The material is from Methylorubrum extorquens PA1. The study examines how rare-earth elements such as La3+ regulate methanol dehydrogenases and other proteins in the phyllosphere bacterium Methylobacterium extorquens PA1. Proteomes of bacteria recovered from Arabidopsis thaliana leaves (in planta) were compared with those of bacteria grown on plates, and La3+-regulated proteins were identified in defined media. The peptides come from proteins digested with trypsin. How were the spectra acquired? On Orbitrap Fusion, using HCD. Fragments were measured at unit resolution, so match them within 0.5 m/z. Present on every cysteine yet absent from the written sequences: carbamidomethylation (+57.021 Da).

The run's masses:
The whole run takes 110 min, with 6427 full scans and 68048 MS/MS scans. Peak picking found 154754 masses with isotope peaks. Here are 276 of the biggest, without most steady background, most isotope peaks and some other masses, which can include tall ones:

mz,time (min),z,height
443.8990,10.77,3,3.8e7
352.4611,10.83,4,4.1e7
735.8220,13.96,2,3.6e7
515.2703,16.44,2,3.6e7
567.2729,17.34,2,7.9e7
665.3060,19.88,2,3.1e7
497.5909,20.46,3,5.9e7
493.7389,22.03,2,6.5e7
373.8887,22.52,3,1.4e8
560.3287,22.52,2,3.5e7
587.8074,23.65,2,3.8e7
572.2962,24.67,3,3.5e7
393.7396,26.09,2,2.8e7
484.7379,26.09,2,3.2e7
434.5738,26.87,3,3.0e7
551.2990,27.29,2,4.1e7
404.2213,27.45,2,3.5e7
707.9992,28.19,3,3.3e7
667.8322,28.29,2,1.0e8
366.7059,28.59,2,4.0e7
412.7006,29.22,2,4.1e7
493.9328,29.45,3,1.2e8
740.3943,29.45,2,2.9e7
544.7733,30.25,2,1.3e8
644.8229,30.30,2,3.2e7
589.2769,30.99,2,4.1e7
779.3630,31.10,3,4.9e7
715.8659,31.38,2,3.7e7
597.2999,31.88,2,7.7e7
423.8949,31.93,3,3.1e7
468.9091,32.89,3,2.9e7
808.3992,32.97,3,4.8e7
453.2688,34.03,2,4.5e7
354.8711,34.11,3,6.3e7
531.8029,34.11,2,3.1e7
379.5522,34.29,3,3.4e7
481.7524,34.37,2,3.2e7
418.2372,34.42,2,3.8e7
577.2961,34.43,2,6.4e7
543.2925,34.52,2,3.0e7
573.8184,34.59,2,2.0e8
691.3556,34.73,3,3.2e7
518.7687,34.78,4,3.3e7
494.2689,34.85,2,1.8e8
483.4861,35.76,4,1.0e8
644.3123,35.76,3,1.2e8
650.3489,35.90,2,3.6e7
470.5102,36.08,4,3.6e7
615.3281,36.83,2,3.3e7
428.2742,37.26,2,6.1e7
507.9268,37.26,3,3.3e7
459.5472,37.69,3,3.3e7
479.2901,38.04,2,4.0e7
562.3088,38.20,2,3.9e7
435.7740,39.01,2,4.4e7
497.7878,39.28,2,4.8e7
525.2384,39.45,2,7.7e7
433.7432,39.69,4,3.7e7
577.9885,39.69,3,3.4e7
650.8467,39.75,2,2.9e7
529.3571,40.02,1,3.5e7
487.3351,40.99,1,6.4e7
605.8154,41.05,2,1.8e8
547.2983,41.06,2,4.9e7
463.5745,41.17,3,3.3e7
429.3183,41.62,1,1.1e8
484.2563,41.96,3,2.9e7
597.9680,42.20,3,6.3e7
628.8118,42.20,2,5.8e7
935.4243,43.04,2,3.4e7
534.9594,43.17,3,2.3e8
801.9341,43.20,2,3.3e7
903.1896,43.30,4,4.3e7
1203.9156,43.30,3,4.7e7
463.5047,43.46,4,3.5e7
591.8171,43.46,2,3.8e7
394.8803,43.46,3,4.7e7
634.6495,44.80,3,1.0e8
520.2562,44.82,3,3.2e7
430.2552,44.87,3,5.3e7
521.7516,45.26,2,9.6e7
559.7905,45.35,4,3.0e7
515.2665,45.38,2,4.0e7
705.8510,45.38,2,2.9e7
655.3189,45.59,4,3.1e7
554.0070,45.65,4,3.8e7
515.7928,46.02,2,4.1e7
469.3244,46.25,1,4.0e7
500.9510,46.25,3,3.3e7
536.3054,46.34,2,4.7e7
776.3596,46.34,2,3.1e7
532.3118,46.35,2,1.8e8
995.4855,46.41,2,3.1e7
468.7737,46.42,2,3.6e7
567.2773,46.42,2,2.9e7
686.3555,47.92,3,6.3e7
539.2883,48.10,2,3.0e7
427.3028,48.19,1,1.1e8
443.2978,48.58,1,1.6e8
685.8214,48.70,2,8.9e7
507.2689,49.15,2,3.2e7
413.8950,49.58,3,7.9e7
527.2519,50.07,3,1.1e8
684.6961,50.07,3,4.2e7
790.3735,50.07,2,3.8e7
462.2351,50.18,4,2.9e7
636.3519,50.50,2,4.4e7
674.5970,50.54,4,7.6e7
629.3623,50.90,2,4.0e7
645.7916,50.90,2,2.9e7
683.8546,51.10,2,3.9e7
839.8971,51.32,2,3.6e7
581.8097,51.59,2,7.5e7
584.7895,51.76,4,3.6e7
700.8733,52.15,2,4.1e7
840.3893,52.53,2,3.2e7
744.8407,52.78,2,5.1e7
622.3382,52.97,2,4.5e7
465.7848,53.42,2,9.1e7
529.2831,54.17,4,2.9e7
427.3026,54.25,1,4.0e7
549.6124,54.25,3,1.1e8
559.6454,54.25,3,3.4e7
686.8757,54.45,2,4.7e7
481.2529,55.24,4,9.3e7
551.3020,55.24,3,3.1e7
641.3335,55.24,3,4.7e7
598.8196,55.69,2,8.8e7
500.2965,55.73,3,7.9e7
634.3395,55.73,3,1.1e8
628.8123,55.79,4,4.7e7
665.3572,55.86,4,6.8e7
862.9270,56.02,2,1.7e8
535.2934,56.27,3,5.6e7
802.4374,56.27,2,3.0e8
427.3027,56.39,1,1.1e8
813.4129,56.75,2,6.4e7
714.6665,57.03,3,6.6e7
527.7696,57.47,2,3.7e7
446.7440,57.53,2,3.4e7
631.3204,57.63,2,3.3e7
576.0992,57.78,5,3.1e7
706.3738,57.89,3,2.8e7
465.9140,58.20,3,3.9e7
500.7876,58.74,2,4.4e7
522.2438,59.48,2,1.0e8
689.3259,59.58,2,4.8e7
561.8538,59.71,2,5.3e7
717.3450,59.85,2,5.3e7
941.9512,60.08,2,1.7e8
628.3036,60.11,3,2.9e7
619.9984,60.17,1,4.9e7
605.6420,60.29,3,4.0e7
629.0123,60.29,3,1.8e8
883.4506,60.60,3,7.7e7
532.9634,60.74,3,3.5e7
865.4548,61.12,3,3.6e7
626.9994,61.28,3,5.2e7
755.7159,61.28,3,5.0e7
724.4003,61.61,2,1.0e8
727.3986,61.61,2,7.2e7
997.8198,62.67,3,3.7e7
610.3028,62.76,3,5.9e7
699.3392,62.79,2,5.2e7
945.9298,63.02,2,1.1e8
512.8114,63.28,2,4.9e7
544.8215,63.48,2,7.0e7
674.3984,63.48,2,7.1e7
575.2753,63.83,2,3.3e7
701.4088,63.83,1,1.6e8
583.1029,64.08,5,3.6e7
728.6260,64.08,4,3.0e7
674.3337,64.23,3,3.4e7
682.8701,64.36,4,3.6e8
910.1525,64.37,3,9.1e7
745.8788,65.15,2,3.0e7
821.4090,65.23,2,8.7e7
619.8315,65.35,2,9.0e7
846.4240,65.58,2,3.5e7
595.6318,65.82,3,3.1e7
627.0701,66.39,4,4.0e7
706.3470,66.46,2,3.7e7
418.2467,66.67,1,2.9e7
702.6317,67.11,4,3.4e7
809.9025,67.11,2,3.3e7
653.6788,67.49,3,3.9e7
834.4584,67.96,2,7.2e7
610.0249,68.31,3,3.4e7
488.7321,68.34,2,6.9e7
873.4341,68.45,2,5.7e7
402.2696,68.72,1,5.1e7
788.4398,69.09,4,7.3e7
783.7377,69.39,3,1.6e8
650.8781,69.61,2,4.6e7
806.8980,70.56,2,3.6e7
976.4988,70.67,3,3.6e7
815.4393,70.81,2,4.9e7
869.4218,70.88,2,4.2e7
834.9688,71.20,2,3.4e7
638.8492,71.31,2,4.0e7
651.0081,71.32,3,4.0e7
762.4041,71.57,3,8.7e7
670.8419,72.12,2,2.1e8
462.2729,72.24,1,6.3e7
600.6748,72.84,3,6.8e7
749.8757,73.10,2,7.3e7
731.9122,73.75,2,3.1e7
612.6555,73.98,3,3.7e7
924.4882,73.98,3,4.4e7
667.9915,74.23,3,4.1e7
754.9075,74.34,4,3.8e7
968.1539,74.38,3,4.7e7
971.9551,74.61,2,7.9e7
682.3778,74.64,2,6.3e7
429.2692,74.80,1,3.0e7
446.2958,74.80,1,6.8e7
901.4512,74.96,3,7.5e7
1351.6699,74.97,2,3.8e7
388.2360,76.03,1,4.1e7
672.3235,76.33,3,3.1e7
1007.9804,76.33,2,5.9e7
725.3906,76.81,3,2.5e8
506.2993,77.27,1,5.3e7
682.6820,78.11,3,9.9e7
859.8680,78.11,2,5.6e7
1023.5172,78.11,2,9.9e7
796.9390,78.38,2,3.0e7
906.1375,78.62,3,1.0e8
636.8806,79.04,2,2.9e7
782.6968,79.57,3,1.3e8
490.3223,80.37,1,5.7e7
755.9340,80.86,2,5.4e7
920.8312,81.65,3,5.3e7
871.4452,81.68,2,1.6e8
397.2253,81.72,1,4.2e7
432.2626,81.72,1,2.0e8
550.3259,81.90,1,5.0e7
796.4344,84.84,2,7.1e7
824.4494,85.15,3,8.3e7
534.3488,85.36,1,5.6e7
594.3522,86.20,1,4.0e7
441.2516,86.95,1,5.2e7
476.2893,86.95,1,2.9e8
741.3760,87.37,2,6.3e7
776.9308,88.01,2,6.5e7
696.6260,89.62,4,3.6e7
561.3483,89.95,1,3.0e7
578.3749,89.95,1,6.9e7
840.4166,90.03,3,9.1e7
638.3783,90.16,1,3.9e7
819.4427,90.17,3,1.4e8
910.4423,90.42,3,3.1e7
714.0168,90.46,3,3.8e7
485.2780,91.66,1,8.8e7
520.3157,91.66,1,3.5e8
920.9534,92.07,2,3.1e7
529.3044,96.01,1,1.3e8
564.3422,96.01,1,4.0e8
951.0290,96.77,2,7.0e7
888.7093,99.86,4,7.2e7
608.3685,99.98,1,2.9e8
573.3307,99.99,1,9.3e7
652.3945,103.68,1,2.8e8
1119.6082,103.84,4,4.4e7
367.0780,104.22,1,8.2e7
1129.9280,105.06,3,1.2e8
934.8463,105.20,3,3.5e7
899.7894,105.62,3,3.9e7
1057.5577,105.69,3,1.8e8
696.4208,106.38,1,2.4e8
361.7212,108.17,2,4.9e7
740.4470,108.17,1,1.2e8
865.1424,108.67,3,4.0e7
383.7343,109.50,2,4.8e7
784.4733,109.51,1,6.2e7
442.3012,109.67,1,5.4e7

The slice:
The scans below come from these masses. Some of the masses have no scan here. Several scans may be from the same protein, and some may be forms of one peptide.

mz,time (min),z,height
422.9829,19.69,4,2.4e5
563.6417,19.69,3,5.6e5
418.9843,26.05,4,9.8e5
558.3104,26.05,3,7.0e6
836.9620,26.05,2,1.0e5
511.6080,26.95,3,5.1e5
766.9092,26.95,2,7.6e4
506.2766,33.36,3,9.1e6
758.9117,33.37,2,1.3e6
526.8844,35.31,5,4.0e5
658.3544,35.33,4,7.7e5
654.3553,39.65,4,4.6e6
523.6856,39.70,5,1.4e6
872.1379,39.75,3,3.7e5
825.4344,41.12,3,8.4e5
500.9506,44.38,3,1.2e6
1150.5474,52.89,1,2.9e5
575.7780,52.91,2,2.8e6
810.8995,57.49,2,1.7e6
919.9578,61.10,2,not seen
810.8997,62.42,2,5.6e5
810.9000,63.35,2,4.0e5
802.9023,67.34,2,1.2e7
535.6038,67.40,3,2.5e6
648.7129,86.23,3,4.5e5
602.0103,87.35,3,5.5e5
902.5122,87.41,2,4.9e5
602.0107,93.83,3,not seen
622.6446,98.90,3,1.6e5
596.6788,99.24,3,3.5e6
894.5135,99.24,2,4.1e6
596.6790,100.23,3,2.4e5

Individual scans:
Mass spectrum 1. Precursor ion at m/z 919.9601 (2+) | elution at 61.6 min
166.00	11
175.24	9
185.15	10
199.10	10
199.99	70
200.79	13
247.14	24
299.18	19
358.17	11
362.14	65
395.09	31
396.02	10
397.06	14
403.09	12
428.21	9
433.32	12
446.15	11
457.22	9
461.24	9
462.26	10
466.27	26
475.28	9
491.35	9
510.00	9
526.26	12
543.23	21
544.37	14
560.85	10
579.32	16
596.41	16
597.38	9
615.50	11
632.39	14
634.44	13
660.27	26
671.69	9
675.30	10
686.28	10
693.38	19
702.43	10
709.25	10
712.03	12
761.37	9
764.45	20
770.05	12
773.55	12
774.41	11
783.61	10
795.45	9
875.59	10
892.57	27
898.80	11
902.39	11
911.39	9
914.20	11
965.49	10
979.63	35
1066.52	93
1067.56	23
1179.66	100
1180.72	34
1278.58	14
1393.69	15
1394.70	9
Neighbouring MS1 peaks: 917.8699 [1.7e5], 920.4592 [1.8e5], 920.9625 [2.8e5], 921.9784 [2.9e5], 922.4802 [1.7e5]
Assignment: AQVM[Oxidation]DVLSSQANLAGYR - 99%
Source protein: NAD(P) transhydrogenase subunit alpha part 1 (KEC54_15500, A0AAX3WBF7, Methylorubrum extorquens)
Fragment annotation: y1 at 175.24 | b2 at 199.99 | b3 at 299.18 | y3 at 395.09 | y3 isotope at 396.02 | b4-18 at 428.21 | b4 at 446.15 | y4 at 466.27 | b5-18 at 543.23 | y5 at 579.32 | a6 at 632.39 | b6 at 660.27 | y6-18 at 675.30 | y6 at 693.38 | y7 at 764.45 | y8 at 892.57 | y9 at 979.63 | y10 at 1066.52 | y10 isotope at 1067.56 | y11 at 1179.66 | y11 isotope at 1180.72 | y12 at 1278.58 | y13 at 1393.69 | y13 isotope at 1394.70

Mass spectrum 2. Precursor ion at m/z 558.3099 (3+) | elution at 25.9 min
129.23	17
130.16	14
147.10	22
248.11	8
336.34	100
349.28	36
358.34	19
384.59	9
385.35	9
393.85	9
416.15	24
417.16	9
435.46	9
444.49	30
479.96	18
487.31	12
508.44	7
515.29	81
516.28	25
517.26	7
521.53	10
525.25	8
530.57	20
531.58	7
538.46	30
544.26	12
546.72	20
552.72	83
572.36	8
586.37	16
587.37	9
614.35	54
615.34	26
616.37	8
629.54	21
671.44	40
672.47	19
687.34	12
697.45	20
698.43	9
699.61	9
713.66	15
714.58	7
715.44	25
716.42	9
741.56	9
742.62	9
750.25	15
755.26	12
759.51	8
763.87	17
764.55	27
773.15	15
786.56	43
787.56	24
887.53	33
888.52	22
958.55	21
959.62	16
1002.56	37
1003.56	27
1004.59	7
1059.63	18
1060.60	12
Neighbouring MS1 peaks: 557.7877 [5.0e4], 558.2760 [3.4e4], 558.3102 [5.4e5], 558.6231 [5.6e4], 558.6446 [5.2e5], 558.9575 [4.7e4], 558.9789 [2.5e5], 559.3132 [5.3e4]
Assignment: RMGAVVTATDVRPATK - 99%
Source protein: NAD(P) transhydrogenase subunit alpha part 1 (KEC54_15500, A0AAX3WBF7, Methylorubrum extorquens)
Fragment annotation: y1 at 147.10 | y2 at 248.11 | y6^2 at 336.34 | b7^2 at 358.34 | b8^2 or y7^2 at 393.85 | b4 or y4 at 416.15 | b9-18^2 or y8-18^2 at 435.46 | y8^2 or b9^2 at 444.49 | y9^2 at 479.96 | a5 at 487.31 | b5 at 515.29 | b5 isotope at 516.28 | y10^2 at 530.57 | p-18^3 at 552.72 | y5 at 572.36 | a6 at 586.37 | b6 at 614.35 | b6 isotope at 615.34 | y12^2 or b12^2 at 629.54 | y6 at 671.44 | y6 isotope at 672.47 | b7-18 at 697.45 | b14^2 at 713.66 | b7 at 715.44 | b7 isotope at 716.42 | b15^2 at 763.87 | y7 at 786.56 | y7 isotope at 787.56 | y8 or b9 at 887.53 | y9 at 958.55 | y9 isotope at 959.62 | b10 at 1002.56 | b10 isotope at 1003.56 | y10 at 1059.63 | y10 isotope at 1060.60

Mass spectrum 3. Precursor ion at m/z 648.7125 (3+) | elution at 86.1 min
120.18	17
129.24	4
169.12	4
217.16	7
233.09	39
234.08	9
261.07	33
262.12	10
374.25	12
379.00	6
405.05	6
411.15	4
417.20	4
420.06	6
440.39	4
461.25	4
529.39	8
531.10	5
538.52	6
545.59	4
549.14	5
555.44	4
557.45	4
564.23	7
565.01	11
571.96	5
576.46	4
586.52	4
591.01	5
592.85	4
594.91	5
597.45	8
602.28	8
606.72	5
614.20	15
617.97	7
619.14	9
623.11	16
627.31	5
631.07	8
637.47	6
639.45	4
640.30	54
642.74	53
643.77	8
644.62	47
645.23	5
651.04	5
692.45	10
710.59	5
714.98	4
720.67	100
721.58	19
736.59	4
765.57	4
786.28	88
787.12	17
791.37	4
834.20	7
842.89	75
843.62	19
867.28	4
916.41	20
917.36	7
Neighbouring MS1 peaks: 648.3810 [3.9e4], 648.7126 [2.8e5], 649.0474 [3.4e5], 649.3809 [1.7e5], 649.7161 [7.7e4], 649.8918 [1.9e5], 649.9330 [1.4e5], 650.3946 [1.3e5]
Assignment: IFIMGVGVAGLQAIATARR - 90%
Source protein: NAD(P) transhydrogenase subunit alpha part 1 (KEC54_15500, A0AAX3WBF7, Methylorubrum extorquens)
Fragment annotation: immonium F at 120.18 | a2 at 233.09 | b2 at 261.07 | b3 at 374.25 | y12^2 at 614.20 | y15^2 at 720.67 | y16^2 at 786.28 | y17^2 at 842.89 | y18^2 at 916.41

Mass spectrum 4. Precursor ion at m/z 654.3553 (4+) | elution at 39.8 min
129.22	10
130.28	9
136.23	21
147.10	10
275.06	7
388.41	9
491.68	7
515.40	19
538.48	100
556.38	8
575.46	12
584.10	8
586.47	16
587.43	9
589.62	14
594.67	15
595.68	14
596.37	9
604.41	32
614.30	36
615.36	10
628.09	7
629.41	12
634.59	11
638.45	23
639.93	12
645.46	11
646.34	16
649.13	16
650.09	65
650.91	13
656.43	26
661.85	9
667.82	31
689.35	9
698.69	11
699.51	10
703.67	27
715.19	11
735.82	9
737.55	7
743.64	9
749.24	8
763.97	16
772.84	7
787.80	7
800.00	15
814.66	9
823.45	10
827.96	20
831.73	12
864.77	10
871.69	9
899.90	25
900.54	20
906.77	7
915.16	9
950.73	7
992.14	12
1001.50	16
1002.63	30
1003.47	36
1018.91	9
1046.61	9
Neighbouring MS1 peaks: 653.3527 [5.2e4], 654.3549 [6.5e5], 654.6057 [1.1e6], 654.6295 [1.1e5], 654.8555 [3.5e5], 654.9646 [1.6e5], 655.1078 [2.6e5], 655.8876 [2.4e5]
Relative to scan 2, this peptide measures about 941.48 Da heavier. Recurring here: that scan's b5, b6, b10, b15^2 and y1. Shifted by that mass, divided by the ion's charge: that scan's y9^2 to 950.73 (y18^2 here).
Assignment: RMGAVVTATDVRPATKEQVESLGAK - 99%
Source protein: NAD(P) transhydrogenase subunit alpha part 1 (KEC54_15500, A0AAX3WBF7, Methylorubrum extorquens)
Fragment annotation: a1 or y1-18 at 129.22 | y1 at 147.10 | y4 at 388.41 | b5 at 515.40 | y15^3 at 538.48 | a6 or y6-18 at 586.47 | y6 at 604.41 | b6 at 614.30 | b6 isotope at 615.36 | b12^2 at 629.41 | b18^3 at 638.45 | p-18^4 at 650.09 | y19^3 at 667.82 | b15^2 at 763.97 | b16^2 at 827.96 | y16^2 at 864.77 | y17^2 at 915.16 | y18^2 at 950.73 | b10 at 1002.63

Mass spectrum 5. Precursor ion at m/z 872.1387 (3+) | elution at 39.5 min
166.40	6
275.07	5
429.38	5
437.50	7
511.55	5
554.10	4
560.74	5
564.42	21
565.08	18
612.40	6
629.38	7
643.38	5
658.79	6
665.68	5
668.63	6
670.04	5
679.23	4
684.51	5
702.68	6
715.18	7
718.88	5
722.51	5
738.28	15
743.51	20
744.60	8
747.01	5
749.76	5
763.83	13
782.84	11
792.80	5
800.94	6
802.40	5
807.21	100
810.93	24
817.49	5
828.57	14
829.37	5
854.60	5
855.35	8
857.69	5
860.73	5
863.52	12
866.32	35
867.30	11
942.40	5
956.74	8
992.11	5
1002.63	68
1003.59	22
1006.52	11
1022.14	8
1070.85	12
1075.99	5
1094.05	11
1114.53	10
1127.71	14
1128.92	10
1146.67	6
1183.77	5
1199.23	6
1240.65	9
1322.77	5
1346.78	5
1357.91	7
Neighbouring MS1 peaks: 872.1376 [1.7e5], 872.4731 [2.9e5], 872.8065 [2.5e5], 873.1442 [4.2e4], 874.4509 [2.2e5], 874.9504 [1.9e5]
The same neutral mass as scan 4, at another charge and at about the same time. The peaks in common include that scan's b10, b12^2 and b15^2.
Assignment: RMGAVVTATDVRPATKEQVESLGAK - 90%
Source protein: NAD(P) transhydrogenase subunit alpha part 1 (KEC54_15500, A0AAX3WBF7, Methylorubrum extorquens)
Fragment annotation: y3 at 275.07 | b12^2 at 629.38 | b15^2 at 763.83 | y15^2 at 807.21 | p-18^3 at 866.32 | b18^2 at 956.74 | b10 at 1002.63 | b10 isotope at 1003.59 | b19^2 at 1006.52 | b20^2 at 1070.85 | b21^2 at 1114.53 | b23^2 at 1199.23 | b12-17 at 1240.65 | y13 at 1357.91

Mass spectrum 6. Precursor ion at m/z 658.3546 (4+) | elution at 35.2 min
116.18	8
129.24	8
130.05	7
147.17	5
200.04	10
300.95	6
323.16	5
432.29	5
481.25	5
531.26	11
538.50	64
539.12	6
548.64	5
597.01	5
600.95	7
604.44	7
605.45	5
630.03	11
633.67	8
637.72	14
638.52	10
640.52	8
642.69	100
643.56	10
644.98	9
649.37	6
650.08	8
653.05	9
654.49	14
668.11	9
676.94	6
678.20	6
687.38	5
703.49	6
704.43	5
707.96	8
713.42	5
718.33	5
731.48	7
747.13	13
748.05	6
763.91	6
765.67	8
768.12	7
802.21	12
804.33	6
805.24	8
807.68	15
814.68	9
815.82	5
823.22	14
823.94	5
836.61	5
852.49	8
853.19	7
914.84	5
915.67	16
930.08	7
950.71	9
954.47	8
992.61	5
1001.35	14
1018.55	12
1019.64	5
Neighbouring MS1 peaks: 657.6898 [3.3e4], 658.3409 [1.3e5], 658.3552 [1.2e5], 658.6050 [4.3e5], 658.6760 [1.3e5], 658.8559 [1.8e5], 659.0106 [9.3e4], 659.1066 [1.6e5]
Relative to scan 4, the neutral mass is about 16.00 Da heavier. Shared peaks include that scan's y1, y15^3, y17^2 and y18^2. Moved by the same mass: that scan's b5 to 531.26, b10 to 1018.55.
Assignment: RM[Oxidation]GAVVTATDVRPATKEQVESLGAK - 99%
Source protein: NAD(P) transhydrogenase subunit alpha part 1 (KEC54_15500, A0AAX3WBF7, Methylorubrum extorquens)
Fragment annotation: y1 at 147.17 | y2-18 at 200.04 | b4 at 432.29 | b5 at 531.26 | y15^3 at 538.50 | b7 at 731.48 | b8 at 802.21 | b23^3 at 805.24 | y17^2 at 914.84 | y18^2 at 950.71 | b10-17 or y19^2 at 1001.35 | b10 at 1018.55 | b10 isotope at 1019.64

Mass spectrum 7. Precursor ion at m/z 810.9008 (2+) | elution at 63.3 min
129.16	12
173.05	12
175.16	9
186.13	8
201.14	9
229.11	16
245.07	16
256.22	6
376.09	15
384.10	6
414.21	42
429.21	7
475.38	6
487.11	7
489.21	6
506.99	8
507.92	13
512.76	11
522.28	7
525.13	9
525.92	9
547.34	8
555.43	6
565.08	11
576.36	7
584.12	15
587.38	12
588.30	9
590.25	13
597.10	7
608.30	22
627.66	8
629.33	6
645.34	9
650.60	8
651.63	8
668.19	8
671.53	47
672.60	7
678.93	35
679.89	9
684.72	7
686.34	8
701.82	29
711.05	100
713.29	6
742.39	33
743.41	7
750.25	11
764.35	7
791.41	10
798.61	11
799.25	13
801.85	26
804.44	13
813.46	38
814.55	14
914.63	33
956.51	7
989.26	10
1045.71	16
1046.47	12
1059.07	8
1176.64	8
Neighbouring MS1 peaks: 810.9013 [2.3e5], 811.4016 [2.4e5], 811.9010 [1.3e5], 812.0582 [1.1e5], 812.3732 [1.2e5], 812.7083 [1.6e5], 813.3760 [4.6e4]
Assignment: SLPMM[Oxidation]MTAAGTVPAAR - 60%; or SLPM[Oxidation]MMTAAGTVPAAR - 40%
Localization is not certain.
Source protein: NAD(P) transhydrogenase subunit alpha part 1 (KEC54_15500, A0AAX3WBF7, Methylorubrum extorquens)
Fragment annotation for the first candidate: a2 at 173.05 | y1 at 175.16 | b2 at 201.14 | y2-17 at 229.11 | y4 at 414.21 | b4 at 429.21 | b5 at 576.36 | y12^2 at 597.10 | y7 at 671.53 | y7 isotope at 672.60 | y14^2 at 711.05 | y8 at 742.39 | y8 isotope at 743.41 | p-18^2 at 801.85 | y9 at 813.46 | y9 isotope at 814.55 | y10 at 914.63 | y11 at 1045.71

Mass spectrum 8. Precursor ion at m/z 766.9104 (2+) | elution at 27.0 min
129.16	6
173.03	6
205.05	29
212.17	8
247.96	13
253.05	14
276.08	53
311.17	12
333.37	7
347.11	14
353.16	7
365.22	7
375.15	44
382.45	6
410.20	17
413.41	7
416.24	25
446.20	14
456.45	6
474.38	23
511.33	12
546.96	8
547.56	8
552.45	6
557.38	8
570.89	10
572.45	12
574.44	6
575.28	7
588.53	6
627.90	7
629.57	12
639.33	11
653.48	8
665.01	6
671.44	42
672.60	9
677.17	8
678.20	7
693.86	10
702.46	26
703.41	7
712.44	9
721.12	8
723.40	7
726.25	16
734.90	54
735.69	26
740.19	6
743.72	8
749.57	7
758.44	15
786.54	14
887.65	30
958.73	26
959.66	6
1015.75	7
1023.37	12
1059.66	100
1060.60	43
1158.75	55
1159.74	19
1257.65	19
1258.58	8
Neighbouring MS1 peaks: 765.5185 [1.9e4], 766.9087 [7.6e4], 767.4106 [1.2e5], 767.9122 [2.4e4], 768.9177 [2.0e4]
Compared with scan 2, the neutral mass is about 140.10 Da lighter. Shared peaks include that scan's y5, y6, y7, y9 and y10. Moved by the same mass: scan 2's b5 to 375.15 (b4 here), b6 to 474.38 (b5 here), b7 to 575.28 (b6 here).
Assignment: M[Oxidation]GAVVTATDVRPATK - 99%
Source protein: NAD(P) transhydrogenase subunit alpha part 1 (KEC54_15500, A0AAX3WBF7, Methylorubrum extorquens)
Fragment annotation: y1-18 at 129.16 | b2 at 205.05 | y2 or a3 at 247.96 | b3 at 276.08 | a4 at 347.11 | b4 at 375.15 | y4 at 416.24 | a5 at 446.20 | b5 at 474.38 | b6-18 at 557.38 | y11-18^2 at 570.89 | y5 at 572.45 | b6 at 575.28 | y12^2 at 629.57 | y6-18 at 653.48 | y13^2 at 665.01 | y6 at 671.44 | y6 isotope at 672.60 | b14^2 or y14^2 at 693.86 | y7 at 786.54 | y8 at 887.65 | y9 at 958.73 | y9 isotope at 959.66 | y10 at 1059.66 | y10 isotope at 1060.60 | y11 at 1158.75 | y11 isotope at 1159.74 | y12 at 1257.65 | y12 isotope at 1258.58

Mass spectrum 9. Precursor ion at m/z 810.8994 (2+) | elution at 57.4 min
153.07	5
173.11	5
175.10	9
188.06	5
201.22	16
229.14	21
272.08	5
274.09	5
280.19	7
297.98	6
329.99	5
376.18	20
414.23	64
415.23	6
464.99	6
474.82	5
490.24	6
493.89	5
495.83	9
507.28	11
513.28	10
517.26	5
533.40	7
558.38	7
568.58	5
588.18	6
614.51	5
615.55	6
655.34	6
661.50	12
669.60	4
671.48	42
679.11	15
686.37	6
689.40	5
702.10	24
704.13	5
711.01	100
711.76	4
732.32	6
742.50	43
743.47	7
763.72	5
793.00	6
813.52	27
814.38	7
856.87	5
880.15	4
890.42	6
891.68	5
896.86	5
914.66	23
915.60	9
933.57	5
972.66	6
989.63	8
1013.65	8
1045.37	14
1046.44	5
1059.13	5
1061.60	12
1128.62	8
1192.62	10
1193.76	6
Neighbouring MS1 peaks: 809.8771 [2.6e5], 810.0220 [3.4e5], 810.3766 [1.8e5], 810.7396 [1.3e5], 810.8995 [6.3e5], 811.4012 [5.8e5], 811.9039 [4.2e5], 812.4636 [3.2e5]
Assignment: SLPMM[Oxidation]MTAAGTVPAAR - 85%; or SLPM[Oxidation]MMTAAGTVPAAR - 5%; or SLPMMM[Oxidation]TAAGTVPAAR - 5%
Localization is not certain.
Source protein: NAD(P) transhydrogenase subunit alpha part 1 (KEC54_15500, A0AAX3WBF7, Methylorubrum extorquens)
Fragment annotation for the first candidate: a2 at 173.11 | y1 at 175.10 | b2 at 201.22 | y2-17 at 229.14 | b3-18 at 280.19 | y4 at 414.23 | y4 isotope at 415.23 | y5 at 513.28 | b5-18 at 558.38 | y6 at 614.51 | y7 at 671.48 | b6-18 at 689.40 | y14-18^2 at 702.10 | y14^2 at 711.01 | y8 at 742.50 | y8 isotope at 743.47 | y9 at 813.52 | y9 isotope at 814.38 | y10 at 914.66 | y10 isotope at 915.60 | b10-18 at 989.63 | y11 at 1045.37 | y11 isotope at 1046.44 | y12 at 1192.62 | y12 isotope at 1193.76

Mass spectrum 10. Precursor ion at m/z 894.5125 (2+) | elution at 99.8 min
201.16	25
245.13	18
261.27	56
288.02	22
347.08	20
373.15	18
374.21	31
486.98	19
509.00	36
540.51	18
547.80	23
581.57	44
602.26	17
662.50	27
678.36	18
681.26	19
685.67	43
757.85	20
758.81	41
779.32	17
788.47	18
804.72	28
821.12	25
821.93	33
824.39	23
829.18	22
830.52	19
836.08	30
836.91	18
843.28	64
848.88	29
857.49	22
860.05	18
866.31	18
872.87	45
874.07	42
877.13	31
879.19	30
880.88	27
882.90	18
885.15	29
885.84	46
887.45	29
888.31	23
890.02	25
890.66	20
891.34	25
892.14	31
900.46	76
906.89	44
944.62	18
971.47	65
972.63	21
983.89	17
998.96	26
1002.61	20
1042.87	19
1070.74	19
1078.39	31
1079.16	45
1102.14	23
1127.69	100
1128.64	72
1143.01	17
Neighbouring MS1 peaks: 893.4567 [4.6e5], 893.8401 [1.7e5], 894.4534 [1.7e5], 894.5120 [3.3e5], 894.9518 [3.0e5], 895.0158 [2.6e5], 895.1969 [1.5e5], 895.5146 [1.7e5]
Assignment: IFIMGVGVAGLQAIATAR - 99%
Source protein: NAD(P) transhydrogenase subunit alpha part 1 (KEC54_15500, A0AAX3WBF7, Methylorubrum extorquens)
Fragment annotation: b2 at 261.27 | y3 at 347.08 | b3 at 374.21 | y6 at 602.26 | y8 at 843.28 | p-18^2 at 885.84 | y9 at 900.46 | y10 at 971.47 | y10 isotope at 972.63 | y11 at 1070.74 | y12 at 1127.69 | y12 isotope at 1128.64

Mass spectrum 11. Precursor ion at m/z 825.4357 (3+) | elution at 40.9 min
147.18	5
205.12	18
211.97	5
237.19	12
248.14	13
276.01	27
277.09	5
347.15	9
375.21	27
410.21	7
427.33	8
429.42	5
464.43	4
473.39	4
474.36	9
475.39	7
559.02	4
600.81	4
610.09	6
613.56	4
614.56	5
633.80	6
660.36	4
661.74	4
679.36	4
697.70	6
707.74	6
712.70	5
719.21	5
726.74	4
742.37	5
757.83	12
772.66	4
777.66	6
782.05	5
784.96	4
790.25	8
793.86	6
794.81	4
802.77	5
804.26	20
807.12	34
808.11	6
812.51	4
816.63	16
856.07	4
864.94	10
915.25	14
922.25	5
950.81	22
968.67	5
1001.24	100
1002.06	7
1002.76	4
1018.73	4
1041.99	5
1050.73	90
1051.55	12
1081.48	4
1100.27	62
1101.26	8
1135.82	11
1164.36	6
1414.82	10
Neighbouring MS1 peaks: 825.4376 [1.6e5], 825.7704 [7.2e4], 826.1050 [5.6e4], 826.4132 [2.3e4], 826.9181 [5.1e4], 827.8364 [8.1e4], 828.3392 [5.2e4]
Against scan 6, the neutral mass is about 156.10 Da lighter. Shared peaks include that scan's y1, y17^2 and y18^2. Moved by the same mass: scan 6's b4 to 276.01 (b3 here), b5 to 375.21 (b4 here).
Assignment: M[Oxidation]GAVVTATDVRPATKEQVESLGAK - 99%
Source protein: NAD(P) transhydrogenase subunit alpha part 1 (KEC54_15500, A0AAX3WBF7, Methylorubrum extorquens)
Fragment annotation: y1 at 147.18 | b2 at 205.12 | a3 at 248.14 | b3 at 276.01 | a4 at 347.15 | b4 at 375.21 | b5 at 474.36 | y13^2 at 679.36 | y15^2 at 807.12 | y16^2 at 864.94 | y17^2 at 915.25 | y18^2 at 950.81 | y19^2 at 1001.24 | y20^2 at 1050.73 | y21^2 at 1100.27 | y22^2 at 1135.82 | y23^2 at 1164.36

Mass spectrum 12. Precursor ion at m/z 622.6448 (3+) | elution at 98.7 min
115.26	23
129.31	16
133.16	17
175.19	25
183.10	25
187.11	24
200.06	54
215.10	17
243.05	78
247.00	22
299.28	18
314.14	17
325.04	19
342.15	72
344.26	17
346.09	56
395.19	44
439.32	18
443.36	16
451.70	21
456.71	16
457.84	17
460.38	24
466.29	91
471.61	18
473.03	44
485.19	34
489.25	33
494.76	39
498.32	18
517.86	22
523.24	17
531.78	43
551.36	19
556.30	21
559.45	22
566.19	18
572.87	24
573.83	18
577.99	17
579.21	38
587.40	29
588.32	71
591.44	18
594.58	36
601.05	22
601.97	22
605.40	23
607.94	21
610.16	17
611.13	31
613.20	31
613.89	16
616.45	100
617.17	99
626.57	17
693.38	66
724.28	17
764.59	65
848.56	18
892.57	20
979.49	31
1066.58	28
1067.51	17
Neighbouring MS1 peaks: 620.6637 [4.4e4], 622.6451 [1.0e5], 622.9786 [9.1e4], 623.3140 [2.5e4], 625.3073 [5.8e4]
Relative to scan 1, this peptide measures about 27.01 Da heavier. The peaks in common include that scan's y3, y4, y5, y6, y7, y8, y9 and y10. Shifted by that mass: scan 1's b4 to 473.03.
Assignment: [Carbamyl]-AQVMDVLSSQANLAGYR - 80%
Source protein: NAD(P) transhydrogenase subunit alpha part 1 (KEC54_15500, A0AAX3WBF7, Methylorubrum extorquens), if the peptide is right
Fragment annotation: y1 at 175.19 | a2 at 215.10 | b2 at 243.05 | a3 at 314.14 | b3 at 342.15 | y3 at 395.19 | y4 at 466.29 | b4 at 473.03 | y5 at 579.21 | b11^2 at 587.40 | b5 at 588.32 | y6 at 693.38 | y7 at 764.59 | y8 at 892.57 | y9 at 979.49 | y10 at 1066.58 | y10 isotope at 1067.51

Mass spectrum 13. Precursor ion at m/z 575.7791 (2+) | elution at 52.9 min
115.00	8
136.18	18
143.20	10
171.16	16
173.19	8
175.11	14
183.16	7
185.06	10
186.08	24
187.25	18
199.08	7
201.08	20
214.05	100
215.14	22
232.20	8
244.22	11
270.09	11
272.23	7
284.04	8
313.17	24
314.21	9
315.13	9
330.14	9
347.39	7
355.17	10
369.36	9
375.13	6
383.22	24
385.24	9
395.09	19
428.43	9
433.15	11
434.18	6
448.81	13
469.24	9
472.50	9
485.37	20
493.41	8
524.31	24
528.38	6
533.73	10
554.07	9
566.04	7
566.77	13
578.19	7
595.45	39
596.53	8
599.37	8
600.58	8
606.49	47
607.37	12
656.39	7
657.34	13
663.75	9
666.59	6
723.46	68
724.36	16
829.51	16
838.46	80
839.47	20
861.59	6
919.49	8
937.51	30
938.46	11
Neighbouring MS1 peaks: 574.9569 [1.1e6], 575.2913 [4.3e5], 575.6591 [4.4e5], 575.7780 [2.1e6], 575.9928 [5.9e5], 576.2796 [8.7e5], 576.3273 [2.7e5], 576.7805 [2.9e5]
Assignment: [Carbamyl]-AVVDGAAEYGR - 90%
Source protein: NAD(P) transhydrogenase subunit alpha part 1 (KEC54_15500, A0AAX3WBF7, Methylorubrum extorquens)
Fragment annotation: b1 at 115.00 | immonium Y at 136.18 | y1 at 175.11 | a2 at 186.08 | b2 at 214.05 | y2 at 232.20 | b3 at 313.17 | y3 at 395.09 | b4 at 428.43 | y9^2 at 469.24 | b5 at 485.37 | y4 at 524.31 | a6 at 528.38 | p-18^2 at 566.77 | y5-17 at 578.19 | y5 at 595.45 | y5 isotope at 596.53 | y6 at 666.59 | y7 at 723.46 | y7 isotope at 724.36 | y8 at 838.46 | y8 isotope at 839.47 | b9 at 919.49 | y9 at 937.51 | y9 isotope at 938.46

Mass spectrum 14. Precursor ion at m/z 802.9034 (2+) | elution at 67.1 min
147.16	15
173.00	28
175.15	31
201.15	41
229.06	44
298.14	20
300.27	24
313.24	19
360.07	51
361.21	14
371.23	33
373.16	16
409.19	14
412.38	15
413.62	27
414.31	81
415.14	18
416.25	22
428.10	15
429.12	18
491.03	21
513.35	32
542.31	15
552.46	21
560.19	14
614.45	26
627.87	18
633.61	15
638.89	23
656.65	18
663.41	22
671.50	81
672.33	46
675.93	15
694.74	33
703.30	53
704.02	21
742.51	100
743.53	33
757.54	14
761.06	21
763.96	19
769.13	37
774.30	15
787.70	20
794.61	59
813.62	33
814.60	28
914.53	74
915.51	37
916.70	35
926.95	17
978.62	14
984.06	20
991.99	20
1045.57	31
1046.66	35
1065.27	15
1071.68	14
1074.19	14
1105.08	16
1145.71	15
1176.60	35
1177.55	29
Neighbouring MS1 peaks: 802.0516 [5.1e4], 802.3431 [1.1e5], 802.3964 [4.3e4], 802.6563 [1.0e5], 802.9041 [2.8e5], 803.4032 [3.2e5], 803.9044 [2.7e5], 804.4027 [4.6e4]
Relative to scan 9, this peptide measures about 15.99 Da lighter. The peaks in common include that scan's y4, y5, y6, y7, y8, y9, y10 and y11. Shifted by that mass: scan 9's y12 to 1176.60.
Assignment: SLPMMMTAAGTVPAAR - 99%
Source protein: NAD(P) transhydrogenase subunit alpha part 1 (KEC54_15500, A0AAX3WBF7, Methylorubrum extorquens)
Fragment annotation: y1 at 175.15 | b2 at 201.15 | b3 at 298.14 | y3-17 at 300.27 | y4 at 414.31 | y4 isotope at 415.14 | b4 at 429.12 | y5 at 513.35 | b5-18 at 542.31 | b5 at 560.19 | y6 at 614.45 | a6 at 663.41 | y7 at 671.50 | y7 isotope at 672.33 | y8 at 742.51 | y8 isotope at 743.53 | b7-18 at 774.30 | y9 at 813.62 | y10 at 914.53 | y10 isotope at 915.51 | y11 at 1045.57 | y12 at 1176.60 | y12 isotope at 1177.55

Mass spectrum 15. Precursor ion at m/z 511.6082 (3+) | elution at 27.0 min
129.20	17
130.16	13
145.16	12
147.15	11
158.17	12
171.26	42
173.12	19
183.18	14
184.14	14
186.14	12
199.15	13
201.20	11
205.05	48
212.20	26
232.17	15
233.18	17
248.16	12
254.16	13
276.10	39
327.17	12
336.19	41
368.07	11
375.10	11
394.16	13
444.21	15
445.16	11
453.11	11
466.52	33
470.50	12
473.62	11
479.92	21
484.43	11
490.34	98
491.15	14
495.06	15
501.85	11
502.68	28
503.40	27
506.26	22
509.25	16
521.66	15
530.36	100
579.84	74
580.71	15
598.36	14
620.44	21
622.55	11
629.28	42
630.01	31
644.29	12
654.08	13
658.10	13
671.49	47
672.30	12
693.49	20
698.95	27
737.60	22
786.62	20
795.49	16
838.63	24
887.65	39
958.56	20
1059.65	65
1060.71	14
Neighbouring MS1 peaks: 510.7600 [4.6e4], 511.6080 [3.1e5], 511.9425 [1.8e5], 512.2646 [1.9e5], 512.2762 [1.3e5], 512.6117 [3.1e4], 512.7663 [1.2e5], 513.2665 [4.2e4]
The same neutral mass as scan 8, at another charge and at about the same time. The peaks in common include scan 8's b3, b4, y6, y7, y8, y9, y10 and y12^2.
Assignment: M[Oxidation]GAVVTATDVRPATK - 99%
Source protein: NAD(P) transhydrogenase subunit alpha part 1 (KEC54_15500, A0AAX3WBF7, Methylorubrum extorquens)
Fragment annotation: y1-18 at 129.20 | y1 at 147.15 | b2 at 205.05 | y2 or a3 at 248.16 | b3 at 276.10 | y6^2 at 336.19 | b4 at 375.10 | y7^2 at 394.16 | y9^2 at 479.92 | y10^2 at 530.36 | y11^2 at 579.84 | y12^2 at 629.28 | y6 at 671.49 | y6 isotope at 672.30 | y14^2 at 693.49 | y7 at 786.62 | y8 at 887.65 | y9 at 958.56 | y10 at 1059.65 | y10 isotope at 1060.71

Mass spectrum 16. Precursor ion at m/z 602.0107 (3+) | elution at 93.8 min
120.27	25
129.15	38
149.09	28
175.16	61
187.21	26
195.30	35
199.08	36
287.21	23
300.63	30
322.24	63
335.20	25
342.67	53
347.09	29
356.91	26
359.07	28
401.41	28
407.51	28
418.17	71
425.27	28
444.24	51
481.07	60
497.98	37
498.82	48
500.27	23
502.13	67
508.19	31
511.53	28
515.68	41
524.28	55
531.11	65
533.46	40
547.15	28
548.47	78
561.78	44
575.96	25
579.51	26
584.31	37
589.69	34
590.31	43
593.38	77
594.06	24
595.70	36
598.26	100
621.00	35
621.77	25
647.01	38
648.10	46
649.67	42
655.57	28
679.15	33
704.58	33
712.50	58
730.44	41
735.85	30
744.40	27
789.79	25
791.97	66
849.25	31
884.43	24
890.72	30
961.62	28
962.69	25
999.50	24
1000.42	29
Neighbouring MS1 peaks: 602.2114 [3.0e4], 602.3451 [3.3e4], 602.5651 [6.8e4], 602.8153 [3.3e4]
Assignment: IFIM[Oxidation]GVGVAGLQAIATAR - 90%
Source protein: NAD(P) transhydrogenase subunit alpha part 1 (KEC54_15500, A0AAX3WBF7, Methylorubrum extorquens)
Fragment annotation: immonium F at 120.27 | y1 at 175.16 | y3 at 347.09 | y4 at 418.17 | b10^2 at 481.07 | y5 at 531.11 | y7 at 730.44 | b10 at 961.62

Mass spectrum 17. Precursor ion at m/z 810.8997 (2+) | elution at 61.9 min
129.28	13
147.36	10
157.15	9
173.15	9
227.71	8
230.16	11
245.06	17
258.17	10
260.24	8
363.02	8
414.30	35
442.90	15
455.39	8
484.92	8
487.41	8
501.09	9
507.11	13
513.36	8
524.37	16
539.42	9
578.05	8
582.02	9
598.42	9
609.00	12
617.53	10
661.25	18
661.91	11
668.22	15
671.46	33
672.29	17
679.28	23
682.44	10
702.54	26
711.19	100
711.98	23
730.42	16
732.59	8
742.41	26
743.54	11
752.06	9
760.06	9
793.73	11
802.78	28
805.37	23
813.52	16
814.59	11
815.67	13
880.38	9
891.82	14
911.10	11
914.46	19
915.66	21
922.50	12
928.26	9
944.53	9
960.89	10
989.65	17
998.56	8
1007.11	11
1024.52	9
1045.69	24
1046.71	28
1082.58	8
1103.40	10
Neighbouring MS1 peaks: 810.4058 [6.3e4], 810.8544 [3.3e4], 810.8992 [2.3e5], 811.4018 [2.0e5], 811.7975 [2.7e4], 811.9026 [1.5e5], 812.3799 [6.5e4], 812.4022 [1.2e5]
Same precursor as scan 9, but 4 min later. Recurring here: scan 9's y4, y5, y7, y8, y9, y10, y11 and y14^2.
Assignment: SLPMM[Oxidation]MTAAGTVPAAR - 60%; or SLPM[Oxidation]MMTAAGTVPAAR - 35%; or SLPMMM[Oxidation]TAAGTVPAAR - 5%
Localization is not certain.
Source protein: NAD(P) transhydrogenase subunit alpha part 1 (KEC54_15500, A0AAX3WBF7, Methylorubrum extorquens)
Fragment annotation for the first candidate: y1-18 at 157.15 | a2 at 173.15 | y8-18^2 at 363.02 | y4 at 414.30 | y5 at 513.36 | y7 at 671.46 | y7 isotope at 672.29 | a6 at 679.28 | y14^2 at 711.19 | y8 at 742.41 | y8 isotope at 743.54 | y9 at 813.52 | y9 isotope at 814.59 | y10 at 914.46 | a9 at 922.50 | y11 at 1045.69

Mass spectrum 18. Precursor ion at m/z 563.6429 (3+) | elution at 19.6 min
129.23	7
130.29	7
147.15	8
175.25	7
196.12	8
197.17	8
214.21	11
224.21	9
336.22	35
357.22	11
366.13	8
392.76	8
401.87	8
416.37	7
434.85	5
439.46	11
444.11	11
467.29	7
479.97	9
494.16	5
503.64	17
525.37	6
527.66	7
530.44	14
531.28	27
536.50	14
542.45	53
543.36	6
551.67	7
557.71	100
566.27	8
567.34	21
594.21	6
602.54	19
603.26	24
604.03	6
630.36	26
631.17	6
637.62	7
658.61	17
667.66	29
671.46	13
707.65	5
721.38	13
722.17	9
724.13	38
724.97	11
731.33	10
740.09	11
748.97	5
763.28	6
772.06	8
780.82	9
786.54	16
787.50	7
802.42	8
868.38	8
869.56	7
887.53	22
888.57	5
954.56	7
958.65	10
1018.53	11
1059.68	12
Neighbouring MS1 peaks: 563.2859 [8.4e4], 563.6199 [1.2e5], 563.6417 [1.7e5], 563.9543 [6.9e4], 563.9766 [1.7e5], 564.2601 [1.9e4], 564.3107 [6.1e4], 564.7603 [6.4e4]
Compared with scan 2, the neutral mass is about 16.00 Da heavier. The peaks in common include that scan's y1, y6, y6^2, y7, y9, y9^2, y10 and y10^2. Shifted by that mass, divided by the ion's charge: scan 2's b5 to 531.28, b6 to 630.36, b7 to 731.33, b7^2 to 366.13, b10 to 1018.53.
Assignment: RM[Oxidation]GAVVTATDVRPATK - 99%
Source protein: NAD(P) transhydrogenase subunit alpha part 1 (KEC54_15500, A0AAX3WBF7, Methylorubrum extorquens)
Fragment annotation: y1 at 147.15 | y6^2 at 336.22 | b7^2 at 366.13 | b8-18^2 at 392.76 | b8^2 at 401.87 | y4 at 416.37 | y9^2 at 479.97 | y10^2 at 530.44 | b5 at 531.28 | p-18^3 at 557.71 | b6 at 630.36 | b6 isotope at 631.17 | b12^2 at 637.62 | y6 at 671.46 | b14^2 at 721.38 | b7 at 731.33 | b15^2 at 772.06 | y7 at 786.54 | y7 isotope at 787.50 | b8 at 802.42 | y8 at 887.53 | y8 isotope at 888.57 | y9 at 958.65 | b10 at 1018.53 | y10 at 1059.68

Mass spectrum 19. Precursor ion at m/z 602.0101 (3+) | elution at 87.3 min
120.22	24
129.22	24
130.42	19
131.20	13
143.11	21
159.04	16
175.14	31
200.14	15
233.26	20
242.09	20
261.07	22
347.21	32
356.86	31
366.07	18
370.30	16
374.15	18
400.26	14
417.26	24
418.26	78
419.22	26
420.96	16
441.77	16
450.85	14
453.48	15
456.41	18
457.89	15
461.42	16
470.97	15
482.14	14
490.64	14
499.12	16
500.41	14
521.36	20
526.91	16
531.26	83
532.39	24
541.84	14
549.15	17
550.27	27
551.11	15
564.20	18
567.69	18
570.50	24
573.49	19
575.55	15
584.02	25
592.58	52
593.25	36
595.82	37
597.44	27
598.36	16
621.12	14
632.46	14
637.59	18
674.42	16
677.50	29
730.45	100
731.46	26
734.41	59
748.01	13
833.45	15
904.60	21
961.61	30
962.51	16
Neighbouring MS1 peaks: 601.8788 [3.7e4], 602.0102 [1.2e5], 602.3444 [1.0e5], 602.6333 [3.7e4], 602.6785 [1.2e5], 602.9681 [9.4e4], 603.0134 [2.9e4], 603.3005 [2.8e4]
Same precursor as scan 16, but 7 min earlier. Shared peaks include scan 16's b10, y1, y3, y4, y5 and y7.
Assignment: IFIM[Oxidation]GVGVAGLQAIATAR - 99%
Source protein: NAD(P) transhydrogenase subunit alpha part 1 (KEC54_15500, A0AAX3WBF7, Methylorubrum extorquens)
Fragment annotation: immonium F at 120.22 | y1 at 175.14 | a2 at 233.26 | y3 at 347.21 | y4-18 at 400.26 | y4 at 418.26 | y4 isotope at 419.22 | y9^2 at 450.85 | b4 at 521.36 | y5 at 531.26 | y5 isotope at 532.39 | b13^2 at 637.59 | b6 at 677.50 | y7 at 730.45 | y7 isotope at 731.46 | b7 at 734.41 | b8 at 833.45 | b9 at 904.60 | b10 at 961.61 | b10 isotope at 962.51

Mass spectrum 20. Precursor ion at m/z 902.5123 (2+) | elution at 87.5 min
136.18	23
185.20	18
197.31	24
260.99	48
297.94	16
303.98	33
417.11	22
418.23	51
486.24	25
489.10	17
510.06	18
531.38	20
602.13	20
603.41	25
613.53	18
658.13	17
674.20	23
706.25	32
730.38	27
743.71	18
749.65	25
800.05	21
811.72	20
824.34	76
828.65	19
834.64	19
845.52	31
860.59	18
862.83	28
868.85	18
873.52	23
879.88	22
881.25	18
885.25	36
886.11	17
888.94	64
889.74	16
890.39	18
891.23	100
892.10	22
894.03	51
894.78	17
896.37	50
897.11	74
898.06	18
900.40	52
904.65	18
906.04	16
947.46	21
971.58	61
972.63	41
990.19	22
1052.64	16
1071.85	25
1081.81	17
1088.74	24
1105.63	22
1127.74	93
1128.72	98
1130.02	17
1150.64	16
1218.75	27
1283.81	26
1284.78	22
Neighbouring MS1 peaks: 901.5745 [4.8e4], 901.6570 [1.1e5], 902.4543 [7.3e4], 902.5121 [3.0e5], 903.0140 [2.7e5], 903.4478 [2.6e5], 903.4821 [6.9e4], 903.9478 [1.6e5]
The same neutral mass as scan 16, in a different charge state, but 6 min earlier. Recurring here: scan 16's y4, y5 and y7.
Assignment: IFIM[Oxidation]GVGVAGLQAIATAR - 99%
Source protein: NAD(P) transhydrogenase subunit alpha part 1 (KEC54_15500, A0AAX3WBF7, Methylorubrum extorquens)
Fragment annotation: b2 at 260.99 | y4 at 418.23 | y10^2 at 486.24 | y5 at 531.38 | y6 at 602.13 | y7 at 730.38 | y9 at 900.40 | b9 at 904.65 | y10 at 971.58 | y10 isotope at 972.63 | y11-18 at 1052.64 | y12 at 1127.74 | y14 at 1283.81 | y14 isotope at 1284.78

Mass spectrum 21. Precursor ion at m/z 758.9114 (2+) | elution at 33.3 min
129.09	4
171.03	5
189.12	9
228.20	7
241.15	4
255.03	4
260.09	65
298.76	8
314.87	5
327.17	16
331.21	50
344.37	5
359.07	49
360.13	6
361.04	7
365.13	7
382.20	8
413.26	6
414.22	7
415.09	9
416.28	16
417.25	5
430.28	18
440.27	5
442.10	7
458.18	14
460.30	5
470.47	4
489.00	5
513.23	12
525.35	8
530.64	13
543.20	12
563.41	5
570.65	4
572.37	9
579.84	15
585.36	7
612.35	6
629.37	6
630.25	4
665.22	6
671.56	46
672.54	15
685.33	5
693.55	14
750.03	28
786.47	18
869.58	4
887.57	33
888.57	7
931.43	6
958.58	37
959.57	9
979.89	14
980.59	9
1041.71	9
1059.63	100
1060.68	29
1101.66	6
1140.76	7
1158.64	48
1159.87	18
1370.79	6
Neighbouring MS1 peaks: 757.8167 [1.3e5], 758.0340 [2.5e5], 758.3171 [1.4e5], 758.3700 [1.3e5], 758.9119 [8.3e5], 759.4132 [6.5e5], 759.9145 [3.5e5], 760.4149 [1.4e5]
Compared with scan 15, the neutral mass is about 15.99 Da lighter. Recurring here: scan 15's y7, y8, y9, y10, y10^2, y11^2, y12^2 and y14^2. Moved by the same mass: scan 15's b2 to 189.12, b3 to 260.09, b4 to 359.07.
Assignment: MGAVVTATDVRPATK - 99%
Source protein: NAD(P) transhydrogenase subunit alpha part 1 (KEC54_15500, A0AAX3WBF7, Methylorubrum extorquens)
Fragment annotation: y1-18 at 129.09 | b2-18 at 171.03 | b2 at 189.12 | b3 at 260.09 | a4 at 331.21 | b4 at 359.07 | b4 isotope at 360.13 | y4 at 416.28 | y4 isotope at 417.25 | a5 at 430.28 | b5-18 at 440.27 | b5 at 458.18 | y10^2 at 530.64 | y5 at 572.37 | y11^2 at 579.84 | b7-18 at 612.35 | y12^2 at 629.37 | y6 at 671.56 | y6 isotope at 672.54 | y14^2 at 693.55 | p-18^2 at 750.03 | y7 at 786.47 | y8-18 at 869.58 | y8 at 887.57 | y8 isotope at 888.57 | y9 at 958.58 | y9 isotope at 959.57 | y10 at 1059.63 | y10 isotope at 1060.68 | b11 at 1101.66 | y11-18 at 1140.76 | y11 at 1158.64 | b14 at 1370.79

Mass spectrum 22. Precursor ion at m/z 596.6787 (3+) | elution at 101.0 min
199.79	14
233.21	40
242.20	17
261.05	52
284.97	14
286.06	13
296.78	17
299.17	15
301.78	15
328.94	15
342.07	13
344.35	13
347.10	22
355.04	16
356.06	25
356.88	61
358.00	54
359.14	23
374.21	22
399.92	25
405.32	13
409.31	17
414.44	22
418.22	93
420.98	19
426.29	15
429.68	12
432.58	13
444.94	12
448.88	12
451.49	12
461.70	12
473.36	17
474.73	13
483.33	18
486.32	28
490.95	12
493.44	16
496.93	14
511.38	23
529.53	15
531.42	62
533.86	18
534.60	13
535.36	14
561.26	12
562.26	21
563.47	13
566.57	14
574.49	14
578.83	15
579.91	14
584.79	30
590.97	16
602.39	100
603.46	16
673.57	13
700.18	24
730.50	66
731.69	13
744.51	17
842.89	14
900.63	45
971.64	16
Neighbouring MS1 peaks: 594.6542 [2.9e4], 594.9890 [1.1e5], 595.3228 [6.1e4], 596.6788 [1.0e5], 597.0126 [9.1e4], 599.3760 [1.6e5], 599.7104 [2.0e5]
Same neutral mass as scan 10, in a different charge state. Shared peaks include that scan's b2, b3, y3, y6, y9 and y10.
Assignment: IFIMGVGVAGLQAIATAR - 99%
Source protein: NAD(P) transhydrogenase subunit alpha part 1 (KEC54_15500, A0AAX3WBF7, Methylorubrum extorquens)
Fragment annotation: a2 at 233.21 | b2 at 261.05 | y3 at 347.10 | b3 at 374.21 | y4 at 418.22 | b9^2 at 444.94 | b10^2 at 473.36 | y10^2 at 486.32 | y5 at 531.42 | b5 at 562.26 | p-18^3 at 590.97 | y6 at 602.39 | y6 isotope at 603.46 | y7 at 730.50 | y7 isotope at 731.69 | y9 at 900.63 | y10 at 971.64

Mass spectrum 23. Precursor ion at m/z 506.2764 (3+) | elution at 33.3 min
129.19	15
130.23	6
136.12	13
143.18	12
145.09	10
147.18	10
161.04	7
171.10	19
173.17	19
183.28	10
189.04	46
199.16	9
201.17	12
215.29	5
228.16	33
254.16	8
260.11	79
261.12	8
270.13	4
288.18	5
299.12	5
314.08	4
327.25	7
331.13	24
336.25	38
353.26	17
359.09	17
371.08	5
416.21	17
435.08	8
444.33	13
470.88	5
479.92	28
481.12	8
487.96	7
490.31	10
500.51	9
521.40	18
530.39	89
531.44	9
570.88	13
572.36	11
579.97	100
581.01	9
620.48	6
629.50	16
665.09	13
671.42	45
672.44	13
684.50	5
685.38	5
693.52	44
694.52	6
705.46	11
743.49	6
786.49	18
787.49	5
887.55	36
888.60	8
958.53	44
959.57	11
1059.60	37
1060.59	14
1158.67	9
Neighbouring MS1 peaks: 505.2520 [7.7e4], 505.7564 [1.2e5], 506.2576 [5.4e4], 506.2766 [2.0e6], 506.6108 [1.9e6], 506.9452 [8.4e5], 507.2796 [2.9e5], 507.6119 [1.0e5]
Same neutral mass as scan 21, at another charge and at about the same time. The peaks in common include scan 21's y8, y9, y10, y10^2, y11, y11^2, y12^2 and y14^2.
Assignment: MGAVVTATDVRPATK - 99%
Source protein: NAD(P) transhydrogenase subunit alpha part 1 (KEC54_15500, A0AAX3WBF7, Methylorubrum extorquens)
Fragment annotation: y1-18 at 129.19 | y1 at 147.18 | a2 at 161.04 | b2-18 at 171.10 | b2 at 189.04 | b3 at 260.11 | a4 at 331.13 | y6^2 at 336.25 | b4 at 359.09 | y4 at 416.21 | y8^2 at 444.33 | y9-18^2 at 470.88 | y9^2 at 479.92 | p-18^3 at 500.51 | y10-18^2 at 521.40 | y10^2 at 530.39 | y11-18^2 at 570.88 | y5 at 572.36 | y11^2 at 579.97 | y12-18^2 at 620.48 | y12^2 at 629.50 | y13^2 at 665.09 | y6 at 671.42 | y6 isotope at 672.44 | y14-18^2 at 684.50 | y14^2 at 693.52 | y7 at 786.49 | y7 isotope at 787.49 | y8 at 887.55 | y8 isotope at 888.60 | y9 at 958.53 | y9 isotope at 959.57 | y10 at 1059.60 | y10 isotope at 1060.59 | y11 at 1158.67

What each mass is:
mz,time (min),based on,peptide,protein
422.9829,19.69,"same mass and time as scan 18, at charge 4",RM[Oxidation]GAVVTATDVRPATK,NAD(P) transhydrogenase subunit alpha part 1 (A0AAX3WBF7)
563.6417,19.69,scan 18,RM[Oxidation]GAVVTATDVRPATK,NAD(P) transhydrogenase subunit alpha part 1 (A0AAX3WBF7)
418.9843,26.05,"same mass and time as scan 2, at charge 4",RMGAVVTATDVRPATK,NAD(P) transhydrogenase subunit alpha part 1 (A0AAX3WBF7)
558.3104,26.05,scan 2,RMGAVVTATDVRPATK,NAD(P) transhydrogenase subunit alpha part 1 (A0AAX3WBF7)
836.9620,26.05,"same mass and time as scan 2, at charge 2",RMGAVVTATDVRPATK,NAD(P) transhydrogenase subunit alpha part 1 (A0AAX3WBF7)
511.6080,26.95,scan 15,M[Oxidation]GAVVTATDVRPATK,NAD(P) transhydrogenase subunit alpha part 1 (A0AAX3WBF7)
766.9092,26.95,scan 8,M[Oxidation]GAVVTATDVRPATK,NAD(P) transhydrogenase subunit alpha part 1 (A0AAX3WBF7)
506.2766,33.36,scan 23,MGAVVTATDVRPATK,NAD(P) transhydrogenase subunit alpha part 1 (A0AAX3WBF7)
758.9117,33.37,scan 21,MGAVVTATDVRPATK,NAD(P) transhydrogenase subunit alpha part 1 (A0AAX3WBF7)
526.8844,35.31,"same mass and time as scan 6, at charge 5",RM[Oxidation]GAVVTATDVRPATKEQVESLGAK,NAD(P) transhydrogenase subunit alpha part 1 (A0AAX3WBF7)
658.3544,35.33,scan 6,RM[Oxidation]GAVVTATDVRPATKEQVESLGAK,NAD(P) transhydrogenase subunit alpha part 1 (A0AAX3WBF7)
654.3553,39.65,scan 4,RMGAVVTATDVRPATKEQVESLGAK,NAD(P) transhydrogenase subunit alpha part 1 (A0AAX3WBF7)
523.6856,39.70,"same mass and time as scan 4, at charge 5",RMGAVVTATDVRPATKEQVESLGAK,NAD(P) transhydrogenase subunit alpha part 1 (A0AAX3WBF7)
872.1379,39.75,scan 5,RMGAVVTATDVRPATKEQVESLGAK,NAD(P) transhydrogenase subunit alpha part 1 (A0AAX3WBF7)
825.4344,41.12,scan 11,M[Oxidation]GAVVTATDVRPATKEQVESLGAK,NAD(P) transhydrogenase subunit alpha part 1 (A0AAX3WBF7)
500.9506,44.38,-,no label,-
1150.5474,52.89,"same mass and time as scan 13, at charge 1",[Carbamyl]-AVVDGAAEYGR,NAD(P) transhydrogenase subunit alpha part 1 (A0AAX3WBF7)
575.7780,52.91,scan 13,[Carbamyl]-AVVDGAAEYGR,NAD(P) transhydrogenase subunit alpha part 1 (A0AAX3WBF7)
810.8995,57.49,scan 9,SLPMM[Oxidation]MTAAGTVPAAR (site uncertain),NAD(P) transhydrogenase subunit alpha part 1 (A0AAX3WBF7)
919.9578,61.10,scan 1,AQVM[Oxidation]DVLSSQANLAGYR,NAD(P) transhydrogenase subunit alpha part 1 (A0AAX3WBF7)
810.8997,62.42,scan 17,SLPMM[Oxidation]MTAAGTVPAAR (site uncertain),NAD(P) transhydrogenase subunit alpha part 1 (A0AAX3WBF7)
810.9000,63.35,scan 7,SLPMM[Oxidation]MTAAGTVPAAR (site uncertain),NAD(P) transhydrogenase subunit alpha part 1 (A0AAX3WBF7)
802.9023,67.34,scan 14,SLPMMMTAAGTVPAAR,NAD(P) transhydrogenase subunit alpha part 1 (A0AAX3WBF7)
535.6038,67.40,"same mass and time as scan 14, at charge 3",SLPMMMTAAGTVPAAR,NAD(P) transhydrogenase subunit alpha part 1 (A0AAX3WBF7)
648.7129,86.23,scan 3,IFIMGVGVAGLQAIATARR,NAD(P) transhydrogenase subunit alpha part 1 (A0AAX3WBF7)
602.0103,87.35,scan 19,IFIM[Oxidation]GVGVAGLQAIATAR,NAD(P) transhydrogenase subunit alpha part 1 (A0AAX3WBF7)
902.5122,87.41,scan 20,IFIM[Oxidation]GVGVAGLQAIATAR,NAD(P) transhydrogenase subunit alpha part 1 (A0AAX3WBF7)
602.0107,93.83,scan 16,IFIM[Oxidation]GVGVAGLQAIATAR,NAD(P) transhydrogenase subunit alpha part 1 (A0AAX3WBF7)
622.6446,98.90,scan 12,[Carbamyl]-AQVMDVLSSQANLAGYR (uncertain),"NAD(P) transhydrogenase subunit alpha part 1 (A0AAX3WBF7), if the peptide is right"
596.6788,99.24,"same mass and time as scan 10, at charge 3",IFIMGVGVAGLQAIATAR,NAD(P) transhydrogenase subunit alpha part 1 (A0AAX3WBF7)
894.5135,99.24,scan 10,IFIMGVGVAGLQAIATAR,NAD(P) transhydrogenase subunit alpha part 1 (A0AAX3WBF7)
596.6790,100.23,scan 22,IFIMGVGVAGLQAIATAR,NAD(P) transhydrogenase subunit alpha part 1 (A0AAX3WBF7)

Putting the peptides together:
- Scans 1, 2, 3, 4, 5, 6, 7, 8, 9, 10, 11, 13, 14, 15, 16, 17, 18, 19, 20, 21, 22 and 23: 9 peptides of NAD(P) transhydrogenase subunit alpha part 1 (KEC54_15500, A0AAX3WBF7, Methylorubrum extorquens). These scans cover residues 126-212 of its 379 residues. Scan 12 may belong here too.